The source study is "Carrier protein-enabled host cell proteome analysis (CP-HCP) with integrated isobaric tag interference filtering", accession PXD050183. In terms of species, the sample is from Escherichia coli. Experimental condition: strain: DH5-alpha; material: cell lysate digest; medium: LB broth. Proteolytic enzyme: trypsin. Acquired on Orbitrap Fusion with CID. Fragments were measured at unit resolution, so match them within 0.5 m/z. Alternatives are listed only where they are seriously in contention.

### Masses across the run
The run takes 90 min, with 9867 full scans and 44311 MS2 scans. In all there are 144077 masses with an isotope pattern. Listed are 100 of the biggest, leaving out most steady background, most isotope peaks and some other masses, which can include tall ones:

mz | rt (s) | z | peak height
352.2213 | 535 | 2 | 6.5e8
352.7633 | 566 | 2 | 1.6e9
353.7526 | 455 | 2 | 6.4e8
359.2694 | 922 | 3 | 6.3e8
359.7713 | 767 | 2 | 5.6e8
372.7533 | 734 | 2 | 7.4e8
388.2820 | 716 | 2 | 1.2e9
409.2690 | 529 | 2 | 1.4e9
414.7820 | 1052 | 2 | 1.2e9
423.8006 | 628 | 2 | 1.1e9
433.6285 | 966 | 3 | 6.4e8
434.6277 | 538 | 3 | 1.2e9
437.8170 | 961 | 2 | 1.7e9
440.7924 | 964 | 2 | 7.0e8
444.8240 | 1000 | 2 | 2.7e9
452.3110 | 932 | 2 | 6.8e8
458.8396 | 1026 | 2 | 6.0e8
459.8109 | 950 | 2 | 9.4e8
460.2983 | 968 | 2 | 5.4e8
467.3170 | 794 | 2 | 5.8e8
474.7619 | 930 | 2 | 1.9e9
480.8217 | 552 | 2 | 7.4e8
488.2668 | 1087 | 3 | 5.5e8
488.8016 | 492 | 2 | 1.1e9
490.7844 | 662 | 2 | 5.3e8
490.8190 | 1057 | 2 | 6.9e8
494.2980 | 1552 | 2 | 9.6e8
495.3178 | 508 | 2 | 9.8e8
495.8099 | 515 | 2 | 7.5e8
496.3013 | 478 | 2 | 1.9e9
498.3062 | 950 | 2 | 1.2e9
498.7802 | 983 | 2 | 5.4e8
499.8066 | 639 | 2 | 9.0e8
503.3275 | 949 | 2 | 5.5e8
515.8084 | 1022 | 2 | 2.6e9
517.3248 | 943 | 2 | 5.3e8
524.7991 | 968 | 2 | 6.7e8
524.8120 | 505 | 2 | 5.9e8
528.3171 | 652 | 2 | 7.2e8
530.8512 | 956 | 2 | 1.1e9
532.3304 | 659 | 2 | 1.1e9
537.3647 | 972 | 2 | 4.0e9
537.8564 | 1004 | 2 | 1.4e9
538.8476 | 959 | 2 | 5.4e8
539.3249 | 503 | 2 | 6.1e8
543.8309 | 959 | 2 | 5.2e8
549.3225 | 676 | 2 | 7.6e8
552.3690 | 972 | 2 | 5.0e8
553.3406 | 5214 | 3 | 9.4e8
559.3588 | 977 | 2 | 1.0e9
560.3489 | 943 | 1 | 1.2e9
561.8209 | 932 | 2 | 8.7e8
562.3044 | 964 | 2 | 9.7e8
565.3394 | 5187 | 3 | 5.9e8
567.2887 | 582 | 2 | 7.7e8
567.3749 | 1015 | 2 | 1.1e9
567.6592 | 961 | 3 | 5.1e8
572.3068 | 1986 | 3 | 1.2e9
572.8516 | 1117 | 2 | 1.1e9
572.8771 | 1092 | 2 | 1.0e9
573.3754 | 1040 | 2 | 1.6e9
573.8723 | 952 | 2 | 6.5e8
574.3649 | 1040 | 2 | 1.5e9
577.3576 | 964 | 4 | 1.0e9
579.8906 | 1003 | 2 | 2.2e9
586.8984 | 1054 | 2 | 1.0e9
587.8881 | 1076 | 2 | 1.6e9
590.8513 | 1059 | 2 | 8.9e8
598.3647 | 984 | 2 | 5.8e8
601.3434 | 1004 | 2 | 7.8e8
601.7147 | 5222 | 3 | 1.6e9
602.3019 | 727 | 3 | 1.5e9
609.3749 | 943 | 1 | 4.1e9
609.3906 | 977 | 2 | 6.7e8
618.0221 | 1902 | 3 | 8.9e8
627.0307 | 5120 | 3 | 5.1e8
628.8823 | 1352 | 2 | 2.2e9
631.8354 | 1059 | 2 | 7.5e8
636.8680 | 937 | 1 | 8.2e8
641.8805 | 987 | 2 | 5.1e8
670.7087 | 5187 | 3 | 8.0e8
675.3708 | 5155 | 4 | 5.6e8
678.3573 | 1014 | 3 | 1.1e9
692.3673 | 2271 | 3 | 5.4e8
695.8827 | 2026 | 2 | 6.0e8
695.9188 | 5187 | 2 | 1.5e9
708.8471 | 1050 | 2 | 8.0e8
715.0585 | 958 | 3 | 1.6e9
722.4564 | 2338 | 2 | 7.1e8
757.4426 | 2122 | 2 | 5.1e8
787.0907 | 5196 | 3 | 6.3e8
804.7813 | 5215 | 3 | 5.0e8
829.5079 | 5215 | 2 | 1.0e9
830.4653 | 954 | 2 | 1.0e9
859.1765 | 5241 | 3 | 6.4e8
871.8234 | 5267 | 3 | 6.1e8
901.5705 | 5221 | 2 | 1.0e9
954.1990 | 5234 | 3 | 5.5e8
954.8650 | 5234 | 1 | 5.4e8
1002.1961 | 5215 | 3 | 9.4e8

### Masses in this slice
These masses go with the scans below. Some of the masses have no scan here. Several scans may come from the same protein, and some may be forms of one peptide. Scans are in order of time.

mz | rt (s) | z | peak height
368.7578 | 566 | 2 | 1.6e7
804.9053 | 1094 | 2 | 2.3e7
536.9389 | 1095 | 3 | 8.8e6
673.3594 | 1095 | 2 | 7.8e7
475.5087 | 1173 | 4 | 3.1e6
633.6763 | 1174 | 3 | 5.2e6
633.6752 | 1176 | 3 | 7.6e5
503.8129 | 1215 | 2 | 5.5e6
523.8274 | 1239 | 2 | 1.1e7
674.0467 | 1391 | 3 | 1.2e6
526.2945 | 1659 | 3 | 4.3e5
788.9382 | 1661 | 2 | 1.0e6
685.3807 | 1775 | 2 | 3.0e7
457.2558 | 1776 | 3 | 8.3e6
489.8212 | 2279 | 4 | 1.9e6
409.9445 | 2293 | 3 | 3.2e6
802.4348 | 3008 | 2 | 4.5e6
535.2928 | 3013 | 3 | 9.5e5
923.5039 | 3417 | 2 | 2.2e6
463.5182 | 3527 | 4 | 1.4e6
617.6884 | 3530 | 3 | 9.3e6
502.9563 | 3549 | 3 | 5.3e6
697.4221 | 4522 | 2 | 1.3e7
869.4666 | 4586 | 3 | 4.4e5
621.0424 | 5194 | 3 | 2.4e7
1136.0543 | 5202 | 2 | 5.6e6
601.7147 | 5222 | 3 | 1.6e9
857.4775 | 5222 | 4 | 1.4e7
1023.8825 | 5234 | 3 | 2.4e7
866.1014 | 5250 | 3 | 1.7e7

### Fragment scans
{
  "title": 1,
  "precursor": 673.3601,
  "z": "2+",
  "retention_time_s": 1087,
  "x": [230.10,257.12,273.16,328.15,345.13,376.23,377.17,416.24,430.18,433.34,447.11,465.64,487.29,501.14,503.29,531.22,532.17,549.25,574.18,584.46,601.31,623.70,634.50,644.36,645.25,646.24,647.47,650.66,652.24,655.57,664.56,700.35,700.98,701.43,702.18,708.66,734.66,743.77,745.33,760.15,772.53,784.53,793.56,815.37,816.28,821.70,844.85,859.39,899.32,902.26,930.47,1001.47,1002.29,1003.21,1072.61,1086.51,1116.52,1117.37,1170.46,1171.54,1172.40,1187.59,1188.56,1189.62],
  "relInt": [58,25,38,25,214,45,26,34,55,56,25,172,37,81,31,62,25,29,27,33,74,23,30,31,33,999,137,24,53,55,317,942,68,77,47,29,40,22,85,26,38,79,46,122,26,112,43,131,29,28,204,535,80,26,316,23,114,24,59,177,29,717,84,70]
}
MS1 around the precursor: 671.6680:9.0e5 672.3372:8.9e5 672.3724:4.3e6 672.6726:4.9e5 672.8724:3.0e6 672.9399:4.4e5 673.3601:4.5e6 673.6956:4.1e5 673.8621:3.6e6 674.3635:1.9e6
Peptide call: (tmt)-DWDVNAAAVR (confidence 0.99)
Protein: Catalase-peroxidase 1 (katG1, Q7A978) (or a close relative)
Annotation: 257.12 = y2-NH3 | 328.15 = y3-NH3 | 345.13 = b1 or y3 | 416.24 = y4 | 487.29 = y5 | 501.14 = y9(2+) | 503.29 = a2 | 531.22 = b2 | 532.17 = b2 M+1 | 601.31 = y6 | 646.24 = b3 | 664.56 = parent-H2O(2+) | 700.35 = y7 | 745.33 = b4 | 815.37 = y8 | 816.28 = y8 M+1 | 859.39 = b5 | 930.47 = b6 | 1001.47 = y9 | 1002.29 = y9 M+1 | 1072.61 = b8 | 1171.54 = b9 | 1172.40 = b9 M+1

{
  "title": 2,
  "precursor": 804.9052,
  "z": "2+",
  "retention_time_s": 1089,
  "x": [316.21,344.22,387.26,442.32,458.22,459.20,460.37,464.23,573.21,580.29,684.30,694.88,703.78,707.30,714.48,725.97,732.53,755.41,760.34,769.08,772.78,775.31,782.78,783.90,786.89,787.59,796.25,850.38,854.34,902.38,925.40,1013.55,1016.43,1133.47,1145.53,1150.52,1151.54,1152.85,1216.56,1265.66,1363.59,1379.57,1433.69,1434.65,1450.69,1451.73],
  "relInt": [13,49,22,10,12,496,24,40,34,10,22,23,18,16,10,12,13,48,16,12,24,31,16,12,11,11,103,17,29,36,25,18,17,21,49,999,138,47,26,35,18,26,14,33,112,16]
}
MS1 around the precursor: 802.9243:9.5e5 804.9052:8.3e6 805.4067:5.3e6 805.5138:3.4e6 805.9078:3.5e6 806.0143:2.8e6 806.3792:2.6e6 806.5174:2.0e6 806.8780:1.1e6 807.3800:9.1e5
Peptide call: (tmt)-NDPQAFNEAFAR (confidence 0.99)
Protein: Catalase-peroxidase 1 (katG1, Q7A978) (or a close relative)
Annotation: 316.21 = a1 | 344.22 = b1 | 459.20 = b2 | 460.37 = b2 M+1 | 464.23 = y4 | 684.30 = b4 | 755.41 = b5 | 854.34 = y7 | 902.38 = b6 | 925.40 = y8 | 1016.43 = b7 | 1133.47 = y10-NH3 | 1145.53 = b8 | 1150.52 = y10 | 1151.54 = y10 M+1 | 1216.56 = b9 | 1265.66 = y11 | 1363.59 = b10 | 1434.65 = b11

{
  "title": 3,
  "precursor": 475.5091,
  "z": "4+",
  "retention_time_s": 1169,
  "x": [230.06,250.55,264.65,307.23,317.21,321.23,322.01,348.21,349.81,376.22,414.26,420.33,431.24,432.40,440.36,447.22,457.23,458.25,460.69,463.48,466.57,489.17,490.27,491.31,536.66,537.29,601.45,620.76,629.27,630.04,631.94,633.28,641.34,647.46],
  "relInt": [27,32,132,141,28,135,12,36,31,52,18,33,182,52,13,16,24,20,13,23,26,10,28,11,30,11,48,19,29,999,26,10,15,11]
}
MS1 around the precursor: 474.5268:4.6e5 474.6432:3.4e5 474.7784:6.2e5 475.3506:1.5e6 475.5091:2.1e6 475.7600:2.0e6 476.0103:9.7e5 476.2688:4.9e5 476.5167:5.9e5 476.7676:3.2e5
Peptide call: (tmt)-SNPLGEDFDYRK(tmt) (confidence 0.99)
Protein: Catalase-peroxidase 1 (katG1, Q7A978) (or a close relative)
Annotation: 264.65 = b3(2+) | 317.21 = b1 | 321.23 = b4(2+) | 348.21 = y3(2+) | 376.22 = y1 | 431.24 = b2 | 432.40 = b2 M+1 | 601.45 = y7(2+) | 630.04 = y8(2+)

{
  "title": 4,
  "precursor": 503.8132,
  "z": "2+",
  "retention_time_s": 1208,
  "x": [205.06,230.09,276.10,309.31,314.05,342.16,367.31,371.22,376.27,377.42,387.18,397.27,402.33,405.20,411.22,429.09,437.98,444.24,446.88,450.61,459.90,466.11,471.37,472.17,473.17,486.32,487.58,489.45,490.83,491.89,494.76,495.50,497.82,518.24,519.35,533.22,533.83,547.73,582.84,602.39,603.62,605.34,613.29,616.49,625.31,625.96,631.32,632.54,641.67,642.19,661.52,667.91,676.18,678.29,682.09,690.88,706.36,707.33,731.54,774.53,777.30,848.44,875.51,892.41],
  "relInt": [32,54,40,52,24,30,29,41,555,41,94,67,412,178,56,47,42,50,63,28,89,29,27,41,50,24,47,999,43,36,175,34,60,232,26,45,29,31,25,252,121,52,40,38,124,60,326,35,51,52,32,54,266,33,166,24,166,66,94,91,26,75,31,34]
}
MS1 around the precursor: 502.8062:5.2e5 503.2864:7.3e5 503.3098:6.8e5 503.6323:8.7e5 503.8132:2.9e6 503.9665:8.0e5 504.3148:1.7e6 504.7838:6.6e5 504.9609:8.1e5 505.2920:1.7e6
Peptide call: no reliable match

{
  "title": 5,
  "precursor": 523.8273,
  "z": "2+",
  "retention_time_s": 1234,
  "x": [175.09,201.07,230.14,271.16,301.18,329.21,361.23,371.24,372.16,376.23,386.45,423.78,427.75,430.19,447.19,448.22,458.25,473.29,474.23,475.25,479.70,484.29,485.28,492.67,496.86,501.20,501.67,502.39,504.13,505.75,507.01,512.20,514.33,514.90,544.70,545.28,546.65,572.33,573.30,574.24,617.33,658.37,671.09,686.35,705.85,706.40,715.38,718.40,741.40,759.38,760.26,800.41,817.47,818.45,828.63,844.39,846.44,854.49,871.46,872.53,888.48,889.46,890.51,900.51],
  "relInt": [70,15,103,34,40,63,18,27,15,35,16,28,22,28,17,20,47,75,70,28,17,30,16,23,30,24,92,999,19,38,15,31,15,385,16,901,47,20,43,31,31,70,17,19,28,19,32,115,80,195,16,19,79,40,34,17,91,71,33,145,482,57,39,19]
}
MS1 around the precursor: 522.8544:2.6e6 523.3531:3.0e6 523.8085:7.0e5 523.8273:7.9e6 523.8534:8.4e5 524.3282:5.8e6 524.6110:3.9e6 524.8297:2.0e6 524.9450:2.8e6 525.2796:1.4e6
Peptide call: (tmt)-VTDLTLR (confidence 0.99)
Protein: Catalase-peroxidase 1 (katG1, Q7A978) (or a close relative)
Annotation: 175.09 = y1 | 271.16 = y2-NH3 | 301.18 = a1 | 329.21 = b1 | 371.24 = y3-H2O | 430.19 = b2 | 484.29 = y4-H2O | 502.39 = y4 | 514.90 = parent-H2O(2+) | 545.28 = b3 | 617.33 = y5 | 658.37 = b4 | 718.40 = y6 | 741.40 = b5-H2O | 759.38 = b5 | 760.26 = b5 M+1 | 854.49 = b6-H2O | 872.53 = b6

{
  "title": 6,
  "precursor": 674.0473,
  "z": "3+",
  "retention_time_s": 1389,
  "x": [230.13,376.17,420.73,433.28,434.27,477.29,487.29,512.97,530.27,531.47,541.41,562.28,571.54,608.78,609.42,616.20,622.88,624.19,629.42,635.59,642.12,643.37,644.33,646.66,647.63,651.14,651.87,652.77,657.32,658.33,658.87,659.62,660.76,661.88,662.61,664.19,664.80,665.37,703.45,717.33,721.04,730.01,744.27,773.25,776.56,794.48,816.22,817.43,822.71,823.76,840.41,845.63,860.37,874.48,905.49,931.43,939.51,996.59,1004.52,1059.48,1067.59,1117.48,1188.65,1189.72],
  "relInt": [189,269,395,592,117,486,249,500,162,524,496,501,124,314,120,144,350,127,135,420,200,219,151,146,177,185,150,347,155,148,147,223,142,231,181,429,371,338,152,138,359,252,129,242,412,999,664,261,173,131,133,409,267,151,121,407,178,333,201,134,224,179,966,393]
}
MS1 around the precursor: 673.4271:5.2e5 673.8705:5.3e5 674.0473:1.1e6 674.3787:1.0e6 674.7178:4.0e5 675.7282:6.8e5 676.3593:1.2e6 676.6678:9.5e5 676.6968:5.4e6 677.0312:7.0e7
Peptide call: (tmt)-DIGTSHIAGYTLEGK(tmt) (confidence 0.99)
Protein: Erythronate-4-phosphate dehydrogenase (pdxB, P05459)
Annotation: 376.17 = y1 | 420.73 = b6(2+) | 433.28 = y2 | 434.27 = y2 M+1 | 477.29 = b7(2+) | 487.29 = a3 | 512.97 = b8(2+) | 541.41 = b9(2+) | 562.28 = y3 | 616.20 = b4 | 622.88 = b10(2+) | 657.32 = y4-H2O | 659.62 = y10(2+) | 703.45 = b5 | 721.04 = b12-H2O(2+) | 730.01 = b12(2+) | 776.56 = y5 | 794.48 = b13(2+) | 840.41 = b6 | 939.51 = y6 | 996.59 = y7 | 1067.59 = y8

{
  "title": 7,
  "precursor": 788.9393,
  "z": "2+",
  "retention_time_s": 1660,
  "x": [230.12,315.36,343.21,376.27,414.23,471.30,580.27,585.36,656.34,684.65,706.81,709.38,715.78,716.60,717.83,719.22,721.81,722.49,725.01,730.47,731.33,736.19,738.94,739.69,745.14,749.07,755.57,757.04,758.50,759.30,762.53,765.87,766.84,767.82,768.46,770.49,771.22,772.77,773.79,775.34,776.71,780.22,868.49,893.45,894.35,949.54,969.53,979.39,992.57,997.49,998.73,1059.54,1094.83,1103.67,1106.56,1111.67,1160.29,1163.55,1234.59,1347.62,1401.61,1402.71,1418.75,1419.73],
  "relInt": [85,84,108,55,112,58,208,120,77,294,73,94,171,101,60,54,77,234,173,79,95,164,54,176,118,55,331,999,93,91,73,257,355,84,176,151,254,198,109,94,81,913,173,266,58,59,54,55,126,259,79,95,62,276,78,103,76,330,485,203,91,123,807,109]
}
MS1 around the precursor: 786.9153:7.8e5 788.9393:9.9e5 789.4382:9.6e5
Peptide call: (tmt)-LAGNVALENSGFR (confidence 0.99)
Protein: Catalase-peroxidase 1 (katG1, Q7A978) (or a close relative)
Annotation: 315.36 = a1 | 343.21 = b1 | 414.23 = b2 | 471.30 = b3 | 580.27 = y5 | 585.36 = b4 | 656.34 = a5 | 709.38 = y6 | 755.57 = b6 | 780.22 = parent-H2O(2+) | 868.49 = b7 | 893.45 = y8 | 894.35 = y8 M+1 | 969.53 = a8 | 992.57 = y9 | 997.49 = b8 | 1106.56 = y10 | 1111.67 = b9 | 1163.55 = y11 | 1234.59 = y12 | 1402.71 = b12

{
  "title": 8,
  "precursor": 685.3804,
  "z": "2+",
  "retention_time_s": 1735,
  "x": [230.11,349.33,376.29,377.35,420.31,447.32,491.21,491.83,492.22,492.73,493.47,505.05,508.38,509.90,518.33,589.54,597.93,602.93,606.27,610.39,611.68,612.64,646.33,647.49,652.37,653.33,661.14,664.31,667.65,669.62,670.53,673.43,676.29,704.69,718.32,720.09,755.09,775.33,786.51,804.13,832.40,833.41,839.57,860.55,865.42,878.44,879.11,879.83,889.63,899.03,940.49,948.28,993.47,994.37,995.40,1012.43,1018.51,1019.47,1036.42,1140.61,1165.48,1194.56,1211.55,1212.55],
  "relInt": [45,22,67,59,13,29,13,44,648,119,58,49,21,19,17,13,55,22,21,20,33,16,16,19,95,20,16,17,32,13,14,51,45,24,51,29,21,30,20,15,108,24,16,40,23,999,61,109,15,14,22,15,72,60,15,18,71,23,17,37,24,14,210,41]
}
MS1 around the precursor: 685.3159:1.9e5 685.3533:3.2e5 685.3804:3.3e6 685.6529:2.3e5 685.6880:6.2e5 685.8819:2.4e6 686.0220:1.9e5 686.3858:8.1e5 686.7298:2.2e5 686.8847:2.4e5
Peptide call: (tmt)-FDPEFEK(tmt) (confidence 0.99)
Protein: Catalase-peroxidase 1 (katG1, Q7A978) (or a close relative)
Annotation: 349.33 = a1 | 376.29 = y1 | 492.22 = b2 | 652.37 = y3 | 653.33 = y3 M+1 | 676.29 = parent-H2O(2+) | 718.32 = b4 | 860.55 = y5-H2O | 865.42 = b5 | 878.44 = y5 | 993.47 = y6

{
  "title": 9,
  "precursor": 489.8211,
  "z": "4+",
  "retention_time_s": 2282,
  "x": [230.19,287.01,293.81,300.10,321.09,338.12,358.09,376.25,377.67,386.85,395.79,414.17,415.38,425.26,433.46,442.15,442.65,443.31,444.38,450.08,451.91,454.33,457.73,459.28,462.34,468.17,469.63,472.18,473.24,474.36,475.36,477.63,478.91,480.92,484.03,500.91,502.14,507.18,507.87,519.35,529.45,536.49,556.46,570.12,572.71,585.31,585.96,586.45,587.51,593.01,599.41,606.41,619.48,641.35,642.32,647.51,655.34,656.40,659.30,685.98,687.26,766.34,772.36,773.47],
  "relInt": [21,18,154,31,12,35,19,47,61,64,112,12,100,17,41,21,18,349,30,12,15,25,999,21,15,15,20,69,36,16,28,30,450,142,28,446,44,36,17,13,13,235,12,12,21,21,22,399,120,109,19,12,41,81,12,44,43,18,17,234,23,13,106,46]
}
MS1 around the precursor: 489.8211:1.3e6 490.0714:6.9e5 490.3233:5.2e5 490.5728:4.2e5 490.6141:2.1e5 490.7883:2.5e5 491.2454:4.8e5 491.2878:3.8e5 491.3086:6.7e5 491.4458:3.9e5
Peptide call: (tmt)-VNESLLAGK(tmt)PIK(tmt) (confidence 0.99)
Protein: Erythronate-4-phosphate dehydrogenase (pdxB, P05459)
Annotation: 293.81 = y3(2+) | 376.25 = y1 | 395.79 = y7(3+) | 415.38 = a2 | 443.31 = b2 or b6(2+) | 478.91 = b7(2+) | 500.91 = y5(2+) | 536.49 = y6(2+) | 586.45 = y3 | 587.51 = y3 M+1 | 593.01 = y7(2+) | 641.35 = b4-H2O | 642.32 = b4-H2O M+1 | 685.98 = b9(2+) | 772.36 = b5 | 773.47 = b5 M+1

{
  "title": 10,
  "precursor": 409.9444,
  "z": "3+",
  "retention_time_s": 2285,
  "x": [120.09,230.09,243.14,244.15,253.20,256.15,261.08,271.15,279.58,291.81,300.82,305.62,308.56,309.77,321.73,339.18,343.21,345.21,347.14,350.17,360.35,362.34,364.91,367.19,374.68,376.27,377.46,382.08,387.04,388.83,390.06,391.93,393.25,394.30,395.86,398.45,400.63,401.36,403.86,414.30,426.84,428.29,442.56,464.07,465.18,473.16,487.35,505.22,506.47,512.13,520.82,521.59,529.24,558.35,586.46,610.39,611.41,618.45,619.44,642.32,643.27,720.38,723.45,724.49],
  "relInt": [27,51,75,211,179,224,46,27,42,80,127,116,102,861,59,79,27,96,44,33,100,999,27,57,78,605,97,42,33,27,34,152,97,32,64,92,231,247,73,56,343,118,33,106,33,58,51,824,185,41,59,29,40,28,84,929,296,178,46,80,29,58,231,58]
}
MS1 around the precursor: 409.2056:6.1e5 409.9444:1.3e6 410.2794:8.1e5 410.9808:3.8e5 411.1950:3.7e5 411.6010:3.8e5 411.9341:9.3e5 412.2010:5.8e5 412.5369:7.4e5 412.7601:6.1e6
Peptide call: (tmt)-ALPVLEK(tmt) (confidence 0.99)
Protein: Catalase-peroxidase 1 (katG1, Q7A978) (or a close relative)
Annotation: 253.20 = y2(2+) | 256.15 = b3(2+) | 305.62 = b4(2+) | 309.77 = y3(2+) | 362.34 = b5(2+) | 376.27 = y1 | 377.46 = y1 M+1 | 414.30 = b2 | 426.84 = b6(2+) | 505.22 = y2 | 610.39 = b4 | 611.41 = b4 M+1 | 618.45 = y3 | 619.44 = y3 M+1 | 723.45 = b5 | 724.49 = b5 M+1

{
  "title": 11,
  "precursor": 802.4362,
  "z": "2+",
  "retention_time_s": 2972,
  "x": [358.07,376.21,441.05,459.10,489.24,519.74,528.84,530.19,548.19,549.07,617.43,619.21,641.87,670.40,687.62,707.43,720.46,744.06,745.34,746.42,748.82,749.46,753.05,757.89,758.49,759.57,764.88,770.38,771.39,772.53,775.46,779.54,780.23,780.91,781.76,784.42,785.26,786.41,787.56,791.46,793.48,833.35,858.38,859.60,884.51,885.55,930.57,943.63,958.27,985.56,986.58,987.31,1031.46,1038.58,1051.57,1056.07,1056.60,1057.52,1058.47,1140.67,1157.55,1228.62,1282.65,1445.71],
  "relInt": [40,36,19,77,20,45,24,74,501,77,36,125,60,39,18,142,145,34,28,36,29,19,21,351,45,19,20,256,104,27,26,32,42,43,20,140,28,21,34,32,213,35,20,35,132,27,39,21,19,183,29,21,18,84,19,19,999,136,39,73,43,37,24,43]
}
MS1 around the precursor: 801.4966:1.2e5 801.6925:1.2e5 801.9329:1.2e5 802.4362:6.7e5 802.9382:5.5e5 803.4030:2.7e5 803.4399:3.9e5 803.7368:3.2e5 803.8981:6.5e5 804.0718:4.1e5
Peptide call: (tmt)-AQQLTLTAPEMTA (confidence 0.99)
Protein: Catalase-peroxidase 1 (katG1, Q7A978) (or a close relative)
Annotation: 530.19 = y5-H2O | 548.19 = y5 | 549.07 = y5 M+1 | 619.21 = y6 | 670.40 = b4 | 720.46 = y7 | 771.39 = b5 | 772.53 = b5 M+1 | 793.48 = parent-H2O(2+) | 833.35 = y8 | 884.51 = b6 | 885.55 = b6 M+1 | 985.56 = b7 | 986.58 = b7 M+1 | 1038.58 = b8-H2O | 1056.60 = b8 | 1057.52 = b8 M+1 | 1157.55 = y11-H2O | 1282.65 = b10

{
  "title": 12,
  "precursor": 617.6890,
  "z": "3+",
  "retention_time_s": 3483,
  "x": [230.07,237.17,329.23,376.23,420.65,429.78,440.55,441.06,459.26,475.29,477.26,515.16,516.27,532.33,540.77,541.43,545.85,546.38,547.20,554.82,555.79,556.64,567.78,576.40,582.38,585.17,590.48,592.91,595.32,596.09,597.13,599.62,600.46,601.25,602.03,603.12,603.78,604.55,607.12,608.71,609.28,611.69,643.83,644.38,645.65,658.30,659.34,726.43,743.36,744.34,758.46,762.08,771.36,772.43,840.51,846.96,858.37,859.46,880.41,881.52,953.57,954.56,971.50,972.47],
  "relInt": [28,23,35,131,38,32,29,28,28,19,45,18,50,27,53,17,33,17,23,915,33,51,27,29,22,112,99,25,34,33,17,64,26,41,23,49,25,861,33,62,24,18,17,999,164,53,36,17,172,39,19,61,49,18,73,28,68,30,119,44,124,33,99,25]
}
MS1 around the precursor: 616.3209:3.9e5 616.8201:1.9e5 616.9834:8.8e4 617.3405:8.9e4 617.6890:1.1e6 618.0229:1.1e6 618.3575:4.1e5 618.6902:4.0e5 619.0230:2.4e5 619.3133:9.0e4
Peptide call: (tmt)-AASAAGLSIHVPFAPGR (confidence 0.99)
Protein: Catalase-peroxidase 1 (katG1, Q7A978) (or a close relative)
Annotation: 329.23 = y3 | 429.78 = b8(2+) | 459.26 = b3 | 540.77 = y10(2+) | 547.20 = y5 | 554.82 = b10(2+) | 601.25 = b5 | 604.55 = b11(2+) | 644.38 = y6 | 658.30 = b6 | 743.36 = y7 | 744.34 = y7 M+1 | 771.36 = b7 | 772.43 = b7 M+1 | 858.37 = b8 | 859.46 = b8 M+1 | 880.41 = y8 | 881.52 = y8 M+1 | 953.57 = b9-H2O | 954.56 = b9-H2O M+1 | 971.50 = b9 | 972.47 = b9 M+1

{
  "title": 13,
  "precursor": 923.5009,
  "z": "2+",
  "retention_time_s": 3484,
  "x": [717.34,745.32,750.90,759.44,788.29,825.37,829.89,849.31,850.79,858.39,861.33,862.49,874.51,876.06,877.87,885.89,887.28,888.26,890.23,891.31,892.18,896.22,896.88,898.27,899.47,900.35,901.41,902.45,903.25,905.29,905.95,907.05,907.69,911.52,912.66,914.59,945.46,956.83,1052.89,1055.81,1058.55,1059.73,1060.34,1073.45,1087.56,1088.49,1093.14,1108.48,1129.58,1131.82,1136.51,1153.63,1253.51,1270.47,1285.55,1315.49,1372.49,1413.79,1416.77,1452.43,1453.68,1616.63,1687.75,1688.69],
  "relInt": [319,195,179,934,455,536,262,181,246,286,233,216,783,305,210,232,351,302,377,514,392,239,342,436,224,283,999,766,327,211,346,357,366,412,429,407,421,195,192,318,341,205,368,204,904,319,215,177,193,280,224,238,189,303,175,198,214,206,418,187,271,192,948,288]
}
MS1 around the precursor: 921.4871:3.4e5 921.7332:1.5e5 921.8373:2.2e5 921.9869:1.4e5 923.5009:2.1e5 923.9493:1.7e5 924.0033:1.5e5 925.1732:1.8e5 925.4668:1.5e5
Peptide call: (tmt)-AETWALADYYGK(tmt) (confidence 0.99)
Protein: 7-cyano-7-deazaguanine synthase (queC, Q8XE52)
Annotation: 717.34 = b4 | 759.44 = y4 | 788.29 = b5 | 874.51 = y5 | 901.41 = b6 | 914.59 = parent-H2O(2+) | 945.46 = y6 | 1058.55 = y7 | 1059.73 = y7 M+1 | 1087.56 = b8 | 1088.49 = b8 M+1 | 1129.58 = y8 | 1413.79 = b10 | 1416.77 = y10

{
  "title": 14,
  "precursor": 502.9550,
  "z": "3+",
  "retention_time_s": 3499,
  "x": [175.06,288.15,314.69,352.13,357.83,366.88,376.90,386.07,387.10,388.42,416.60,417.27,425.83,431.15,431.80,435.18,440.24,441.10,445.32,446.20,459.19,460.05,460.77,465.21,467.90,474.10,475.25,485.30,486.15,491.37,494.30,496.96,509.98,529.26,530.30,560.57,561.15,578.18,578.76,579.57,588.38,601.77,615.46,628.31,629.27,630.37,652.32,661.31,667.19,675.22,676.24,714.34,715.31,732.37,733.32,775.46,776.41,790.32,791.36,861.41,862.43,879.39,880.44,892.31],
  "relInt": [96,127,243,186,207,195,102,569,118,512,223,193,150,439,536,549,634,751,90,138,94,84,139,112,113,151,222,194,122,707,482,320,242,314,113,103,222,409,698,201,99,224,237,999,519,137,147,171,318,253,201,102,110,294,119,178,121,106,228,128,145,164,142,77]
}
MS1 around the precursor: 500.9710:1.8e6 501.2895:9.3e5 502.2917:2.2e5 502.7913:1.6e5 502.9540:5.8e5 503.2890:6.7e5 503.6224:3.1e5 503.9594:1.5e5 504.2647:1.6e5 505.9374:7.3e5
Peptide call: (tmt)-ADLVFGSNSVLR (confidence 0.99)
Protein: Catalase-peroxidase 1 (katG1, Q7A978) (or a close relative)
Annotation: 175.06 = y1 | 288.15 = y2 | 366.88 = y7(2+) | 416.60 = b6(2+) | 440.24 = y8(2+) | 474.10 = y4 | 496.96 = parent-H2O(3+) | 529.26 = b3 | 530.30 = b3 M+1 | 588.38 = y5 | 628.31 = b4 | 629.27 = b4 M+1 | 667.19 = b11(2+) | 732.37 = y7 | 733.32 = y7 M+1 | 775.46 = b5 | 862.43 = y8-NH3 | 879.39 = y8

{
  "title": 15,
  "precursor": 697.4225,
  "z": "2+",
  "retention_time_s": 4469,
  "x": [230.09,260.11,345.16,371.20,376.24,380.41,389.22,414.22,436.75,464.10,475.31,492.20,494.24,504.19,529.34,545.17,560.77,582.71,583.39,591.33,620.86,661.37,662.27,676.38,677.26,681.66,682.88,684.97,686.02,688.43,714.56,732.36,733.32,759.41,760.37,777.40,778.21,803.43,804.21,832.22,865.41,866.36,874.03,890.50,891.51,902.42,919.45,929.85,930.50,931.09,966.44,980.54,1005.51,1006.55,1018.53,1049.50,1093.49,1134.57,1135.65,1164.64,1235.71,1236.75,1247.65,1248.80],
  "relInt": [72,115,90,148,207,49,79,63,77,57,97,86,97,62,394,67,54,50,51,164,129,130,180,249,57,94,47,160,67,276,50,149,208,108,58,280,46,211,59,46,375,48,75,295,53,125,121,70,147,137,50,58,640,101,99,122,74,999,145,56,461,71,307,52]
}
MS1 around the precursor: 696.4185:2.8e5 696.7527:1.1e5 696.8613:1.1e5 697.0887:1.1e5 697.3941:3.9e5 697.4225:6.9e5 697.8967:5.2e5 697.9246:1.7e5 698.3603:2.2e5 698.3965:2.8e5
Peptide call: (tmt)-DFVAAWVK(tmt) (confidence 0.99)
Protein: Catalase-peroxidase 1 (katG1, Q7A978) (or a close relative)
Annotation: 345.16 = b1 | 376.24 = y1 | 464.10 = a2 | 475.31 = y2 | 492.20 = b2 | 591.33 = b3 | 661.37 = y3 | 662.27 = b4 | 688.43 = parent-H2O(2+) | 732.36 = y4 | 733.32 = b5 | 803.43 = y5 | 902.42 = y6 | 919.45 = b6 | 1018.53 = b7 | 1049.50 = y7

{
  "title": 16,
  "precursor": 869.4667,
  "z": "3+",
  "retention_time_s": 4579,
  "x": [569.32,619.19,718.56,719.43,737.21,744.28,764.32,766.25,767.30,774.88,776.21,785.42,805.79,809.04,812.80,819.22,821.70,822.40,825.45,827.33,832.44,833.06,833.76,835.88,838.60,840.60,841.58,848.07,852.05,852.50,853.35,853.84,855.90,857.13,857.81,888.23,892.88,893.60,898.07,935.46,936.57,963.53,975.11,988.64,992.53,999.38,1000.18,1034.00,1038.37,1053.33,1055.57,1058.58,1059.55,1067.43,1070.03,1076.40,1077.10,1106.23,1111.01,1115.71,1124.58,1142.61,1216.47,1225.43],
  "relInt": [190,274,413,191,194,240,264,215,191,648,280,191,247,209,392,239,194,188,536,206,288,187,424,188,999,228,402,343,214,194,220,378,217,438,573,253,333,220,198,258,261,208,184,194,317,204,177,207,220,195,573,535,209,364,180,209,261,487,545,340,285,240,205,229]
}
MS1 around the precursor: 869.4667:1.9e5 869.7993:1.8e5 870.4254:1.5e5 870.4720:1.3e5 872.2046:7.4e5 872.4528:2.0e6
Peptide call: (tmt)-LIYVNPEGPDHSGEPLSAAAAIR (confidence 0.99)
Protein: Catalase-peroxidase 1 (katG1, Q7A978) (or a close relative)
Annotation: 718.56 = b4 | 719.43 = b4 M+1 | 774.88 = y16(2+) | 832.44 = b5 | 852.50 = y9-NH3 | 888.23 = y18(2+) | 1055.57 = y11 | 1058.58 = b7 | 1059.55 = b7 M+1 | 1076.40 = y21(2+) | 1115.71 = b8 | 1142.61 = y12

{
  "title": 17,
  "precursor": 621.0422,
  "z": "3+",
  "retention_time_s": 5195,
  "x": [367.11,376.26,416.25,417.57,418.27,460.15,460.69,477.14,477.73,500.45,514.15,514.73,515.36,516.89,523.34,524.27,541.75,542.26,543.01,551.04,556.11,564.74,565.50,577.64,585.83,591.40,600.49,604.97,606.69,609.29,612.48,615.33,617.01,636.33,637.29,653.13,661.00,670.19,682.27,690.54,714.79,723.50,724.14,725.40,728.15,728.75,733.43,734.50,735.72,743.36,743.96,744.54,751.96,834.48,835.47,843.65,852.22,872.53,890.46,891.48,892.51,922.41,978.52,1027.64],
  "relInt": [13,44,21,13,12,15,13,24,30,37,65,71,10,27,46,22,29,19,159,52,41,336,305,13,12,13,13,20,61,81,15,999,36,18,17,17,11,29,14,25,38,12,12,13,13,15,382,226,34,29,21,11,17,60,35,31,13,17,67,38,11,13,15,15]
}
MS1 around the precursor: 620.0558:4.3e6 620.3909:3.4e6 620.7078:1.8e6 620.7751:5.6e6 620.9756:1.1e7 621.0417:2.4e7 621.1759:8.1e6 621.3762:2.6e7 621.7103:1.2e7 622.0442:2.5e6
Peptide call: (tmt)-ADILTFHTPLFK(tmt) (confidence 0.99)
Protein: Erythronate-4-phosphate dehydrogenase (pdxB, P05459)
Annotation: 376.26 = y1 | 416.25 = b2 | 514.15 = b7(2+) | 523.34 = y2 | 564.74 = b8(2+) | 615.33 = parent-H2O(3+) | 733.43 = y4 | 734.50 = y4 M+1 | 834.48 = y5 | 835.47 = y5 M+1 | 890.46 = b6 | 891.48 = b6 M+1

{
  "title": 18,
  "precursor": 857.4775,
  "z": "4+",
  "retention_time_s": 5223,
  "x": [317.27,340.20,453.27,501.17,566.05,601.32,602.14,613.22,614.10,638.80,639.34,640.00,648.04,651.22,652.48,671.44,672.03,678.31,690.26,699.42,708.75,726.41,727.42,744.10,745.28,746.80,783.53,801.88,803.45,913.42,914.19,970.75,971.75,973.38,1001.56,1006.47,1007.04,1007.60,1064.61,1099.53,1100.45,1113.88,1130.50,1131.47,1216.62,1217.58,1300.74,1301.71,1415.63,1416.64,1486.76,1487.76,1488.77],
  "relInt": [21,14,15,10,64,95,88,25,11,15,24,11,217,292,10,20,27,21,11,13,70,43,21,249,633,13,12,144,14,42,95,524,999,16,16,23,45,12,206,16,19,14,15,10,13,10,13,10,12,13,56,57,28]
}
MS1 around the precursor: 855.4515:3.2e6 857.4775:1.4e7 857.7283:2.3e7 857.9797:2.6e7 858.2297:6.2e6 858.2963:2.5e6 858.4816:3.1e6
Peptide call: (tmt)-SPAGAIQFEAVDAPEIIPDPFDPSK(tmt)K(tmt) (confidence 0.90)
Protein: Catalase-peroxidase 1 (katG1, Q7A978) (or a close relative)
Annotation: 317.27 = b1 | 601.32 = b10(2+) | 613.22 = b5 | 614.10 = b5 M+1 | 639.34 = y7(2+) | 648.04 = y13(3+) | 651.22 = b11(2+) | 726.41 = b6 | 727.42 = b6 M+1 | 744.10 = b13(2+) | 745.28 = y9(2+) | 801.88 = y10(2+) | 913.42 = b16(2+) | 1007.04 = y14(2+) | 1486.76 = b13 | 1487.76 = b13 M+1

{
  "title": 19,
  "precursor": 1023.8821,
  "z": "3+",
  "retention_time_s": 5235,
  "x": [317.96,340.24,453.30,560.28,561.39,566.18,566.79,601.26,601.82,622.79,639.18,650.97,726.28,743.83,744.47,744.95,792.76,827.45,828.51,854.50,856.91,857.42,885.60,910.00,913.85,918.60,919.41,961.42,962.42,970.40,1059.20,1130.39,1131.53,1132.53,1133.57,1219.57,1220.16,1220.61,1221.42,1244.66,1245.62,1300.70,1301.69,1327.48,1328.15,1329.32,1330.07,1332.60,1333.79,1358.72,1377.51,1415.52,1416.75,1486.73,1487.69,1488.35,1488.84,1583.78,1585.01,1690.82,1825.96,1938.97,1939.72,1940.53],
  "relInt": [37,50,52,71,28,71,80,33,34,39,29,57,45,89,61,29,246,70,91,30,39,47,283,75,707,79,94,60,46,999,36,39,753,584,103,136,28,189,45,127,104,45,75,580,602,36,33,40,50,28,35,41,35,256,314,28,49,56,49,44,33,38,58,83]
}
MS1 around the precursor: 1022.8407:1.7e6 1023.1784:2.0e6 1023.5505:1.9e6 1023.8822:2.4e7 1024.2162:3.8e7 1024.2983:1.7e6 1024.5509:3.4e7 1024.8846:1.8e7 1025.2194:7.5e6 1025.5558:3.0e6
Compared with scan 18, this peptide measures about 357.26 Da lighter. Recurring here: scan 18's b6 and b16(2+). Shifted by that mass, divided by the ion's charge: scan 18's y9(2+) to 566.79 (y8(2+) here), y10(2+) to 622.79 (y9(2+) here).
Peptide call: (tmt)-SPAGAIQFEAVDAPEIIPDPFDPSK(tmt) (confidence 0.99)
Protein: Catalase-peroxidase 1 (katG1, Q7A978) (or a close relative)
Annotation: 560.28 = y3 | 561.39 = y3 M+1 | 566.79 = y8(2+) | 622.79 = y9(2+) | 726.28 = b6 | 743.83 = b13(2+) or y11(2+) | 792.76 = y12(2+) or b14(2+) | 854.50 = b7 | 856.91 = b15(2+) | 885.60 = y14(2+) | 913.85 = b16(2+) | 919.41 = y6 | 970.40 = y16(2+) or b17(2+) | 1131.53 = y8 | 1132.53 = y8 M+1 | 1220.16 = y20-H2O(2+) | 1244.66 = y9 | 1245.62 = y9 M+1 | 1300.70 = b11 | 1486.73 = y11 or b13 | 1825.96 = b16 | 1938.97 = b17

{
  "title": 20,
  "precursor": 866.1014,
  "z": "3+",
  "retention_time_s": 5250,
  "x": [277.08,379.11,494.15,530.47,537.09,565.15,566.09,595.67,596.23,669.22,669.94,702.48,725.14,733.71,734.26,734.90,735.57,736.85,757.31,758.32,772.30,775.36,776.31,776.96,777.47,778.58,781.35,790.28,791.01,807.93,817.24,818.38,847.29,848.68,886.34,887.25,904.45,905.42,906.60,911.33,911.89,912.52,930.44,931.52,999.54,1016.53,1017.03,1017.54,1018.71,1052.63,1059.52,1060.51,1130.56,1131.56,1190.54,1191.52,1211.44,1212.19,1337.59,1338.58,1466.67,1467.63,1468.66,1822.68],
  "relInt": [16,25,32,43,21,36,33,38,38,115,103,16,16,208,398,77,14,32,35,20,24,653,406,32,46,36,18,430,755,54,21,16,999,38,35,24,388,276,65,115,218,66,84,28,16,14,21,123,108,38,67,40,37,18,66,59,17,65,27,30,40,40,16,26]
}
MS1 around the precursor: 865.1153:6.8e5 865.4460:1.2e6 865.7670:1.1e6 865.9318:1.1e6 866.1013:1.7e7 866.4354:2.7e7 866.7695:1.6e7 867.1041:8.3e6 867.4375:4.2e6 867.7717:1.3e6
Peptide call: (tmt)-QDQTDIEMFELLEPIADGFR (confidence 0.99)
Protein: Catalase-peroxidase 1 (katG1, Q7A978) (or a close relative)
Annotation: 379.11 = y3 | 494.15 = y4 | 565.15 = y5 | 669.22 = b9(2+) | 734.26 = b10(2+) | 757.31 = y7-H2O | 758.32 = y7-H2O M+1 | 775.36 = y7 | 776.31 = y7 M+1 | 790.28 = b11(2+) | 817.24 = b5 | 847.29 = b12(2+) | 886.34 = y8-H2O | 887.25 = y8-H2O M+1 | 904.45 = y8 | 905.42 = y8 M+1 | 911.89 = b13(2+) | 930.44 = b6 | 931.52 = b6 M+1 | 1017.54 = y9 | 1059.52 = b7 | 1060.51 = b7 M+1 | 1130.56 = y10 | 1131.56 = y10 M+1 | 1190.54 = b8 | 1191.52 = b8 M+1 | 1337.59 = b9 | 1466.67 = b10 | 1467.63 = b10 M+1

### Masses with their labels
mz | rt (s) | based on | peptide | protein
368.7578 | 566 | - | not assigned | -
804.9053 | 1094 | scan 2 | (tmt)-NDPQAFNEAFAR | katG1 (or a close relative)
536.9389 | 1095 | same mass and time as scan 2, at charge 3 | (tmt)-NDPQAFNEAFAR | katG1 (or a close relative)
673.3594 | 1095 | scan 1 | (tmt)-DWDVNAAAVR | katG1 (or a close relative)
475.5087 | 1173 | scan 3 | (tmt)-SNPLGEDFDYRK(tmt) | katG1 (or a close relative)
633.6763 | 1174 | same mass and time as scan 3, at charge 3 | (tmt)-SNPLGEDFDYRK(tmt) | katG1 (or a close relative)
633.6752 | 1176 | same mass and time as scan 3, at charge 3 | (tmt)-SNPLGEDFDYRK(tmt) | katG1 (or a close relative)
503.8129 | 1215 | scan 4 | not assigned | -
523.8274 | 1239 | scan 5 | (tmt)-VTDLTLR | katG1 (or a close relative)
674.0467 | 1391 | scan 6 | (tmt)-DIGTSHIAGYTLEGK(tmt) | pdxB
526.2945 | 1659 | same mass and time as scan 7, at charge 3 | (tmt)-LAGNVALENSGFR | katG1 (or a close relative)
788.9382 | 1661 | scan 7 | (tmt)-LAGNVALENSGFR | katG1 (or a close relative)
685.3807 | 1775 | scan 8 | (tmt)-FDPEFEK(tmt) | katG1 (or a close relative)
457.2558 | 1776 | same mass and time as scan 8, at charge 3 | (tmt)-FDPEFEK(tmt) | katG1 (or a close relative)
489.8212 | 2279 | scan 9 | (tmt)-VNESLLAGK(tmt)PIK(tmt) | pdxB
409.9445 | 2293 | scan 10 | (tmt)-ALPVLEK(tmt) | katG1 (or a close relative)
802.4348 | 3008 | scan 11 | (tmt)-AQQLTLTAPEMTA | katG1 (or a close relative)
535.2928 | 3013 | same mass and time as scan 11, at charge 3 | (tmt)-AQQLTLTAPEMTA | katG1 (or a close relative)
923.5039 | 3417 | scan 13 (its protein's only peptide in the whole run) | (tmt)-AETWALADYYGK(tmt) | queC (rests on one peptide)
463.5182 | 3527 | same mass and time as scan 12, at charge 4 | (tmt)-AASAAGLSIHVPFAPGR | katG1 (or a close relative)
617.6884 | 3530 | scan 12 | (tmt)-AASAAGLSIHVPFAPGR | katG1 (or a close relative)
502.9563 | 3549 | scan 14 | (tmt)-ADLVFGSNSVLR | katG1 (or a close relative)
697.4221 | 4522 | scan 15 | (tmt)-DFVAAWVK(tmt) | katG1 (or a close relative)
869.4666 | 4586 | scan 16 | (tmt)-LIYVNPEGPDHSGEPLSAAAAIR | katG1 (or a close relative)
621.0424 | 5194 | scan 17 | (tmt)-ADILTFHTPLFK(tmt) | pdxB
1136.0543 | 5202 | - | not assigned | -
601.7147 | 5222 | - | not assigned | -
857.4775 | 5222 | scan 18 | (tmt)-SPAGAIQFEAVDAPEIIPDPFDPSK(tmt)K(tmt) | katG1 (or a close relative)
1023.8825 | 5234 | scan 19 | (tmt)-SPAGAIQFEAVDAPEIIPDPFDPSK(tmt) | katG1 (or a close relative)
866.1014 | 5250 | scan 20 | (tmt)-QDQTDIEMFELLEPIADGFR | katG1 (or a close relative)

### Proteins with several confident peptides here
- Scans 1, 2, 3, 5, 7, 8, 10, 11, 12, 14, 15, 16, 18, 19 and 20: 15 peptides of Catalase-peroxidase 1 (katG1, Q7A978). These scans cover residues 53-64, 165-177, 224-246, 343-368, 375-388, 395-406, 499-515, 540-556, 561-580, 599-611, 680-691 and 709-716 of its 726 residues. Each could also come from a close relative.
- Scans 6, 9 and 17: 3 peptides of Erythronate-4-phosphate dehydrogenase (pdxB, P05459). These scans cover residues 49-60, 168-179 and 249-263 of its 378 residues.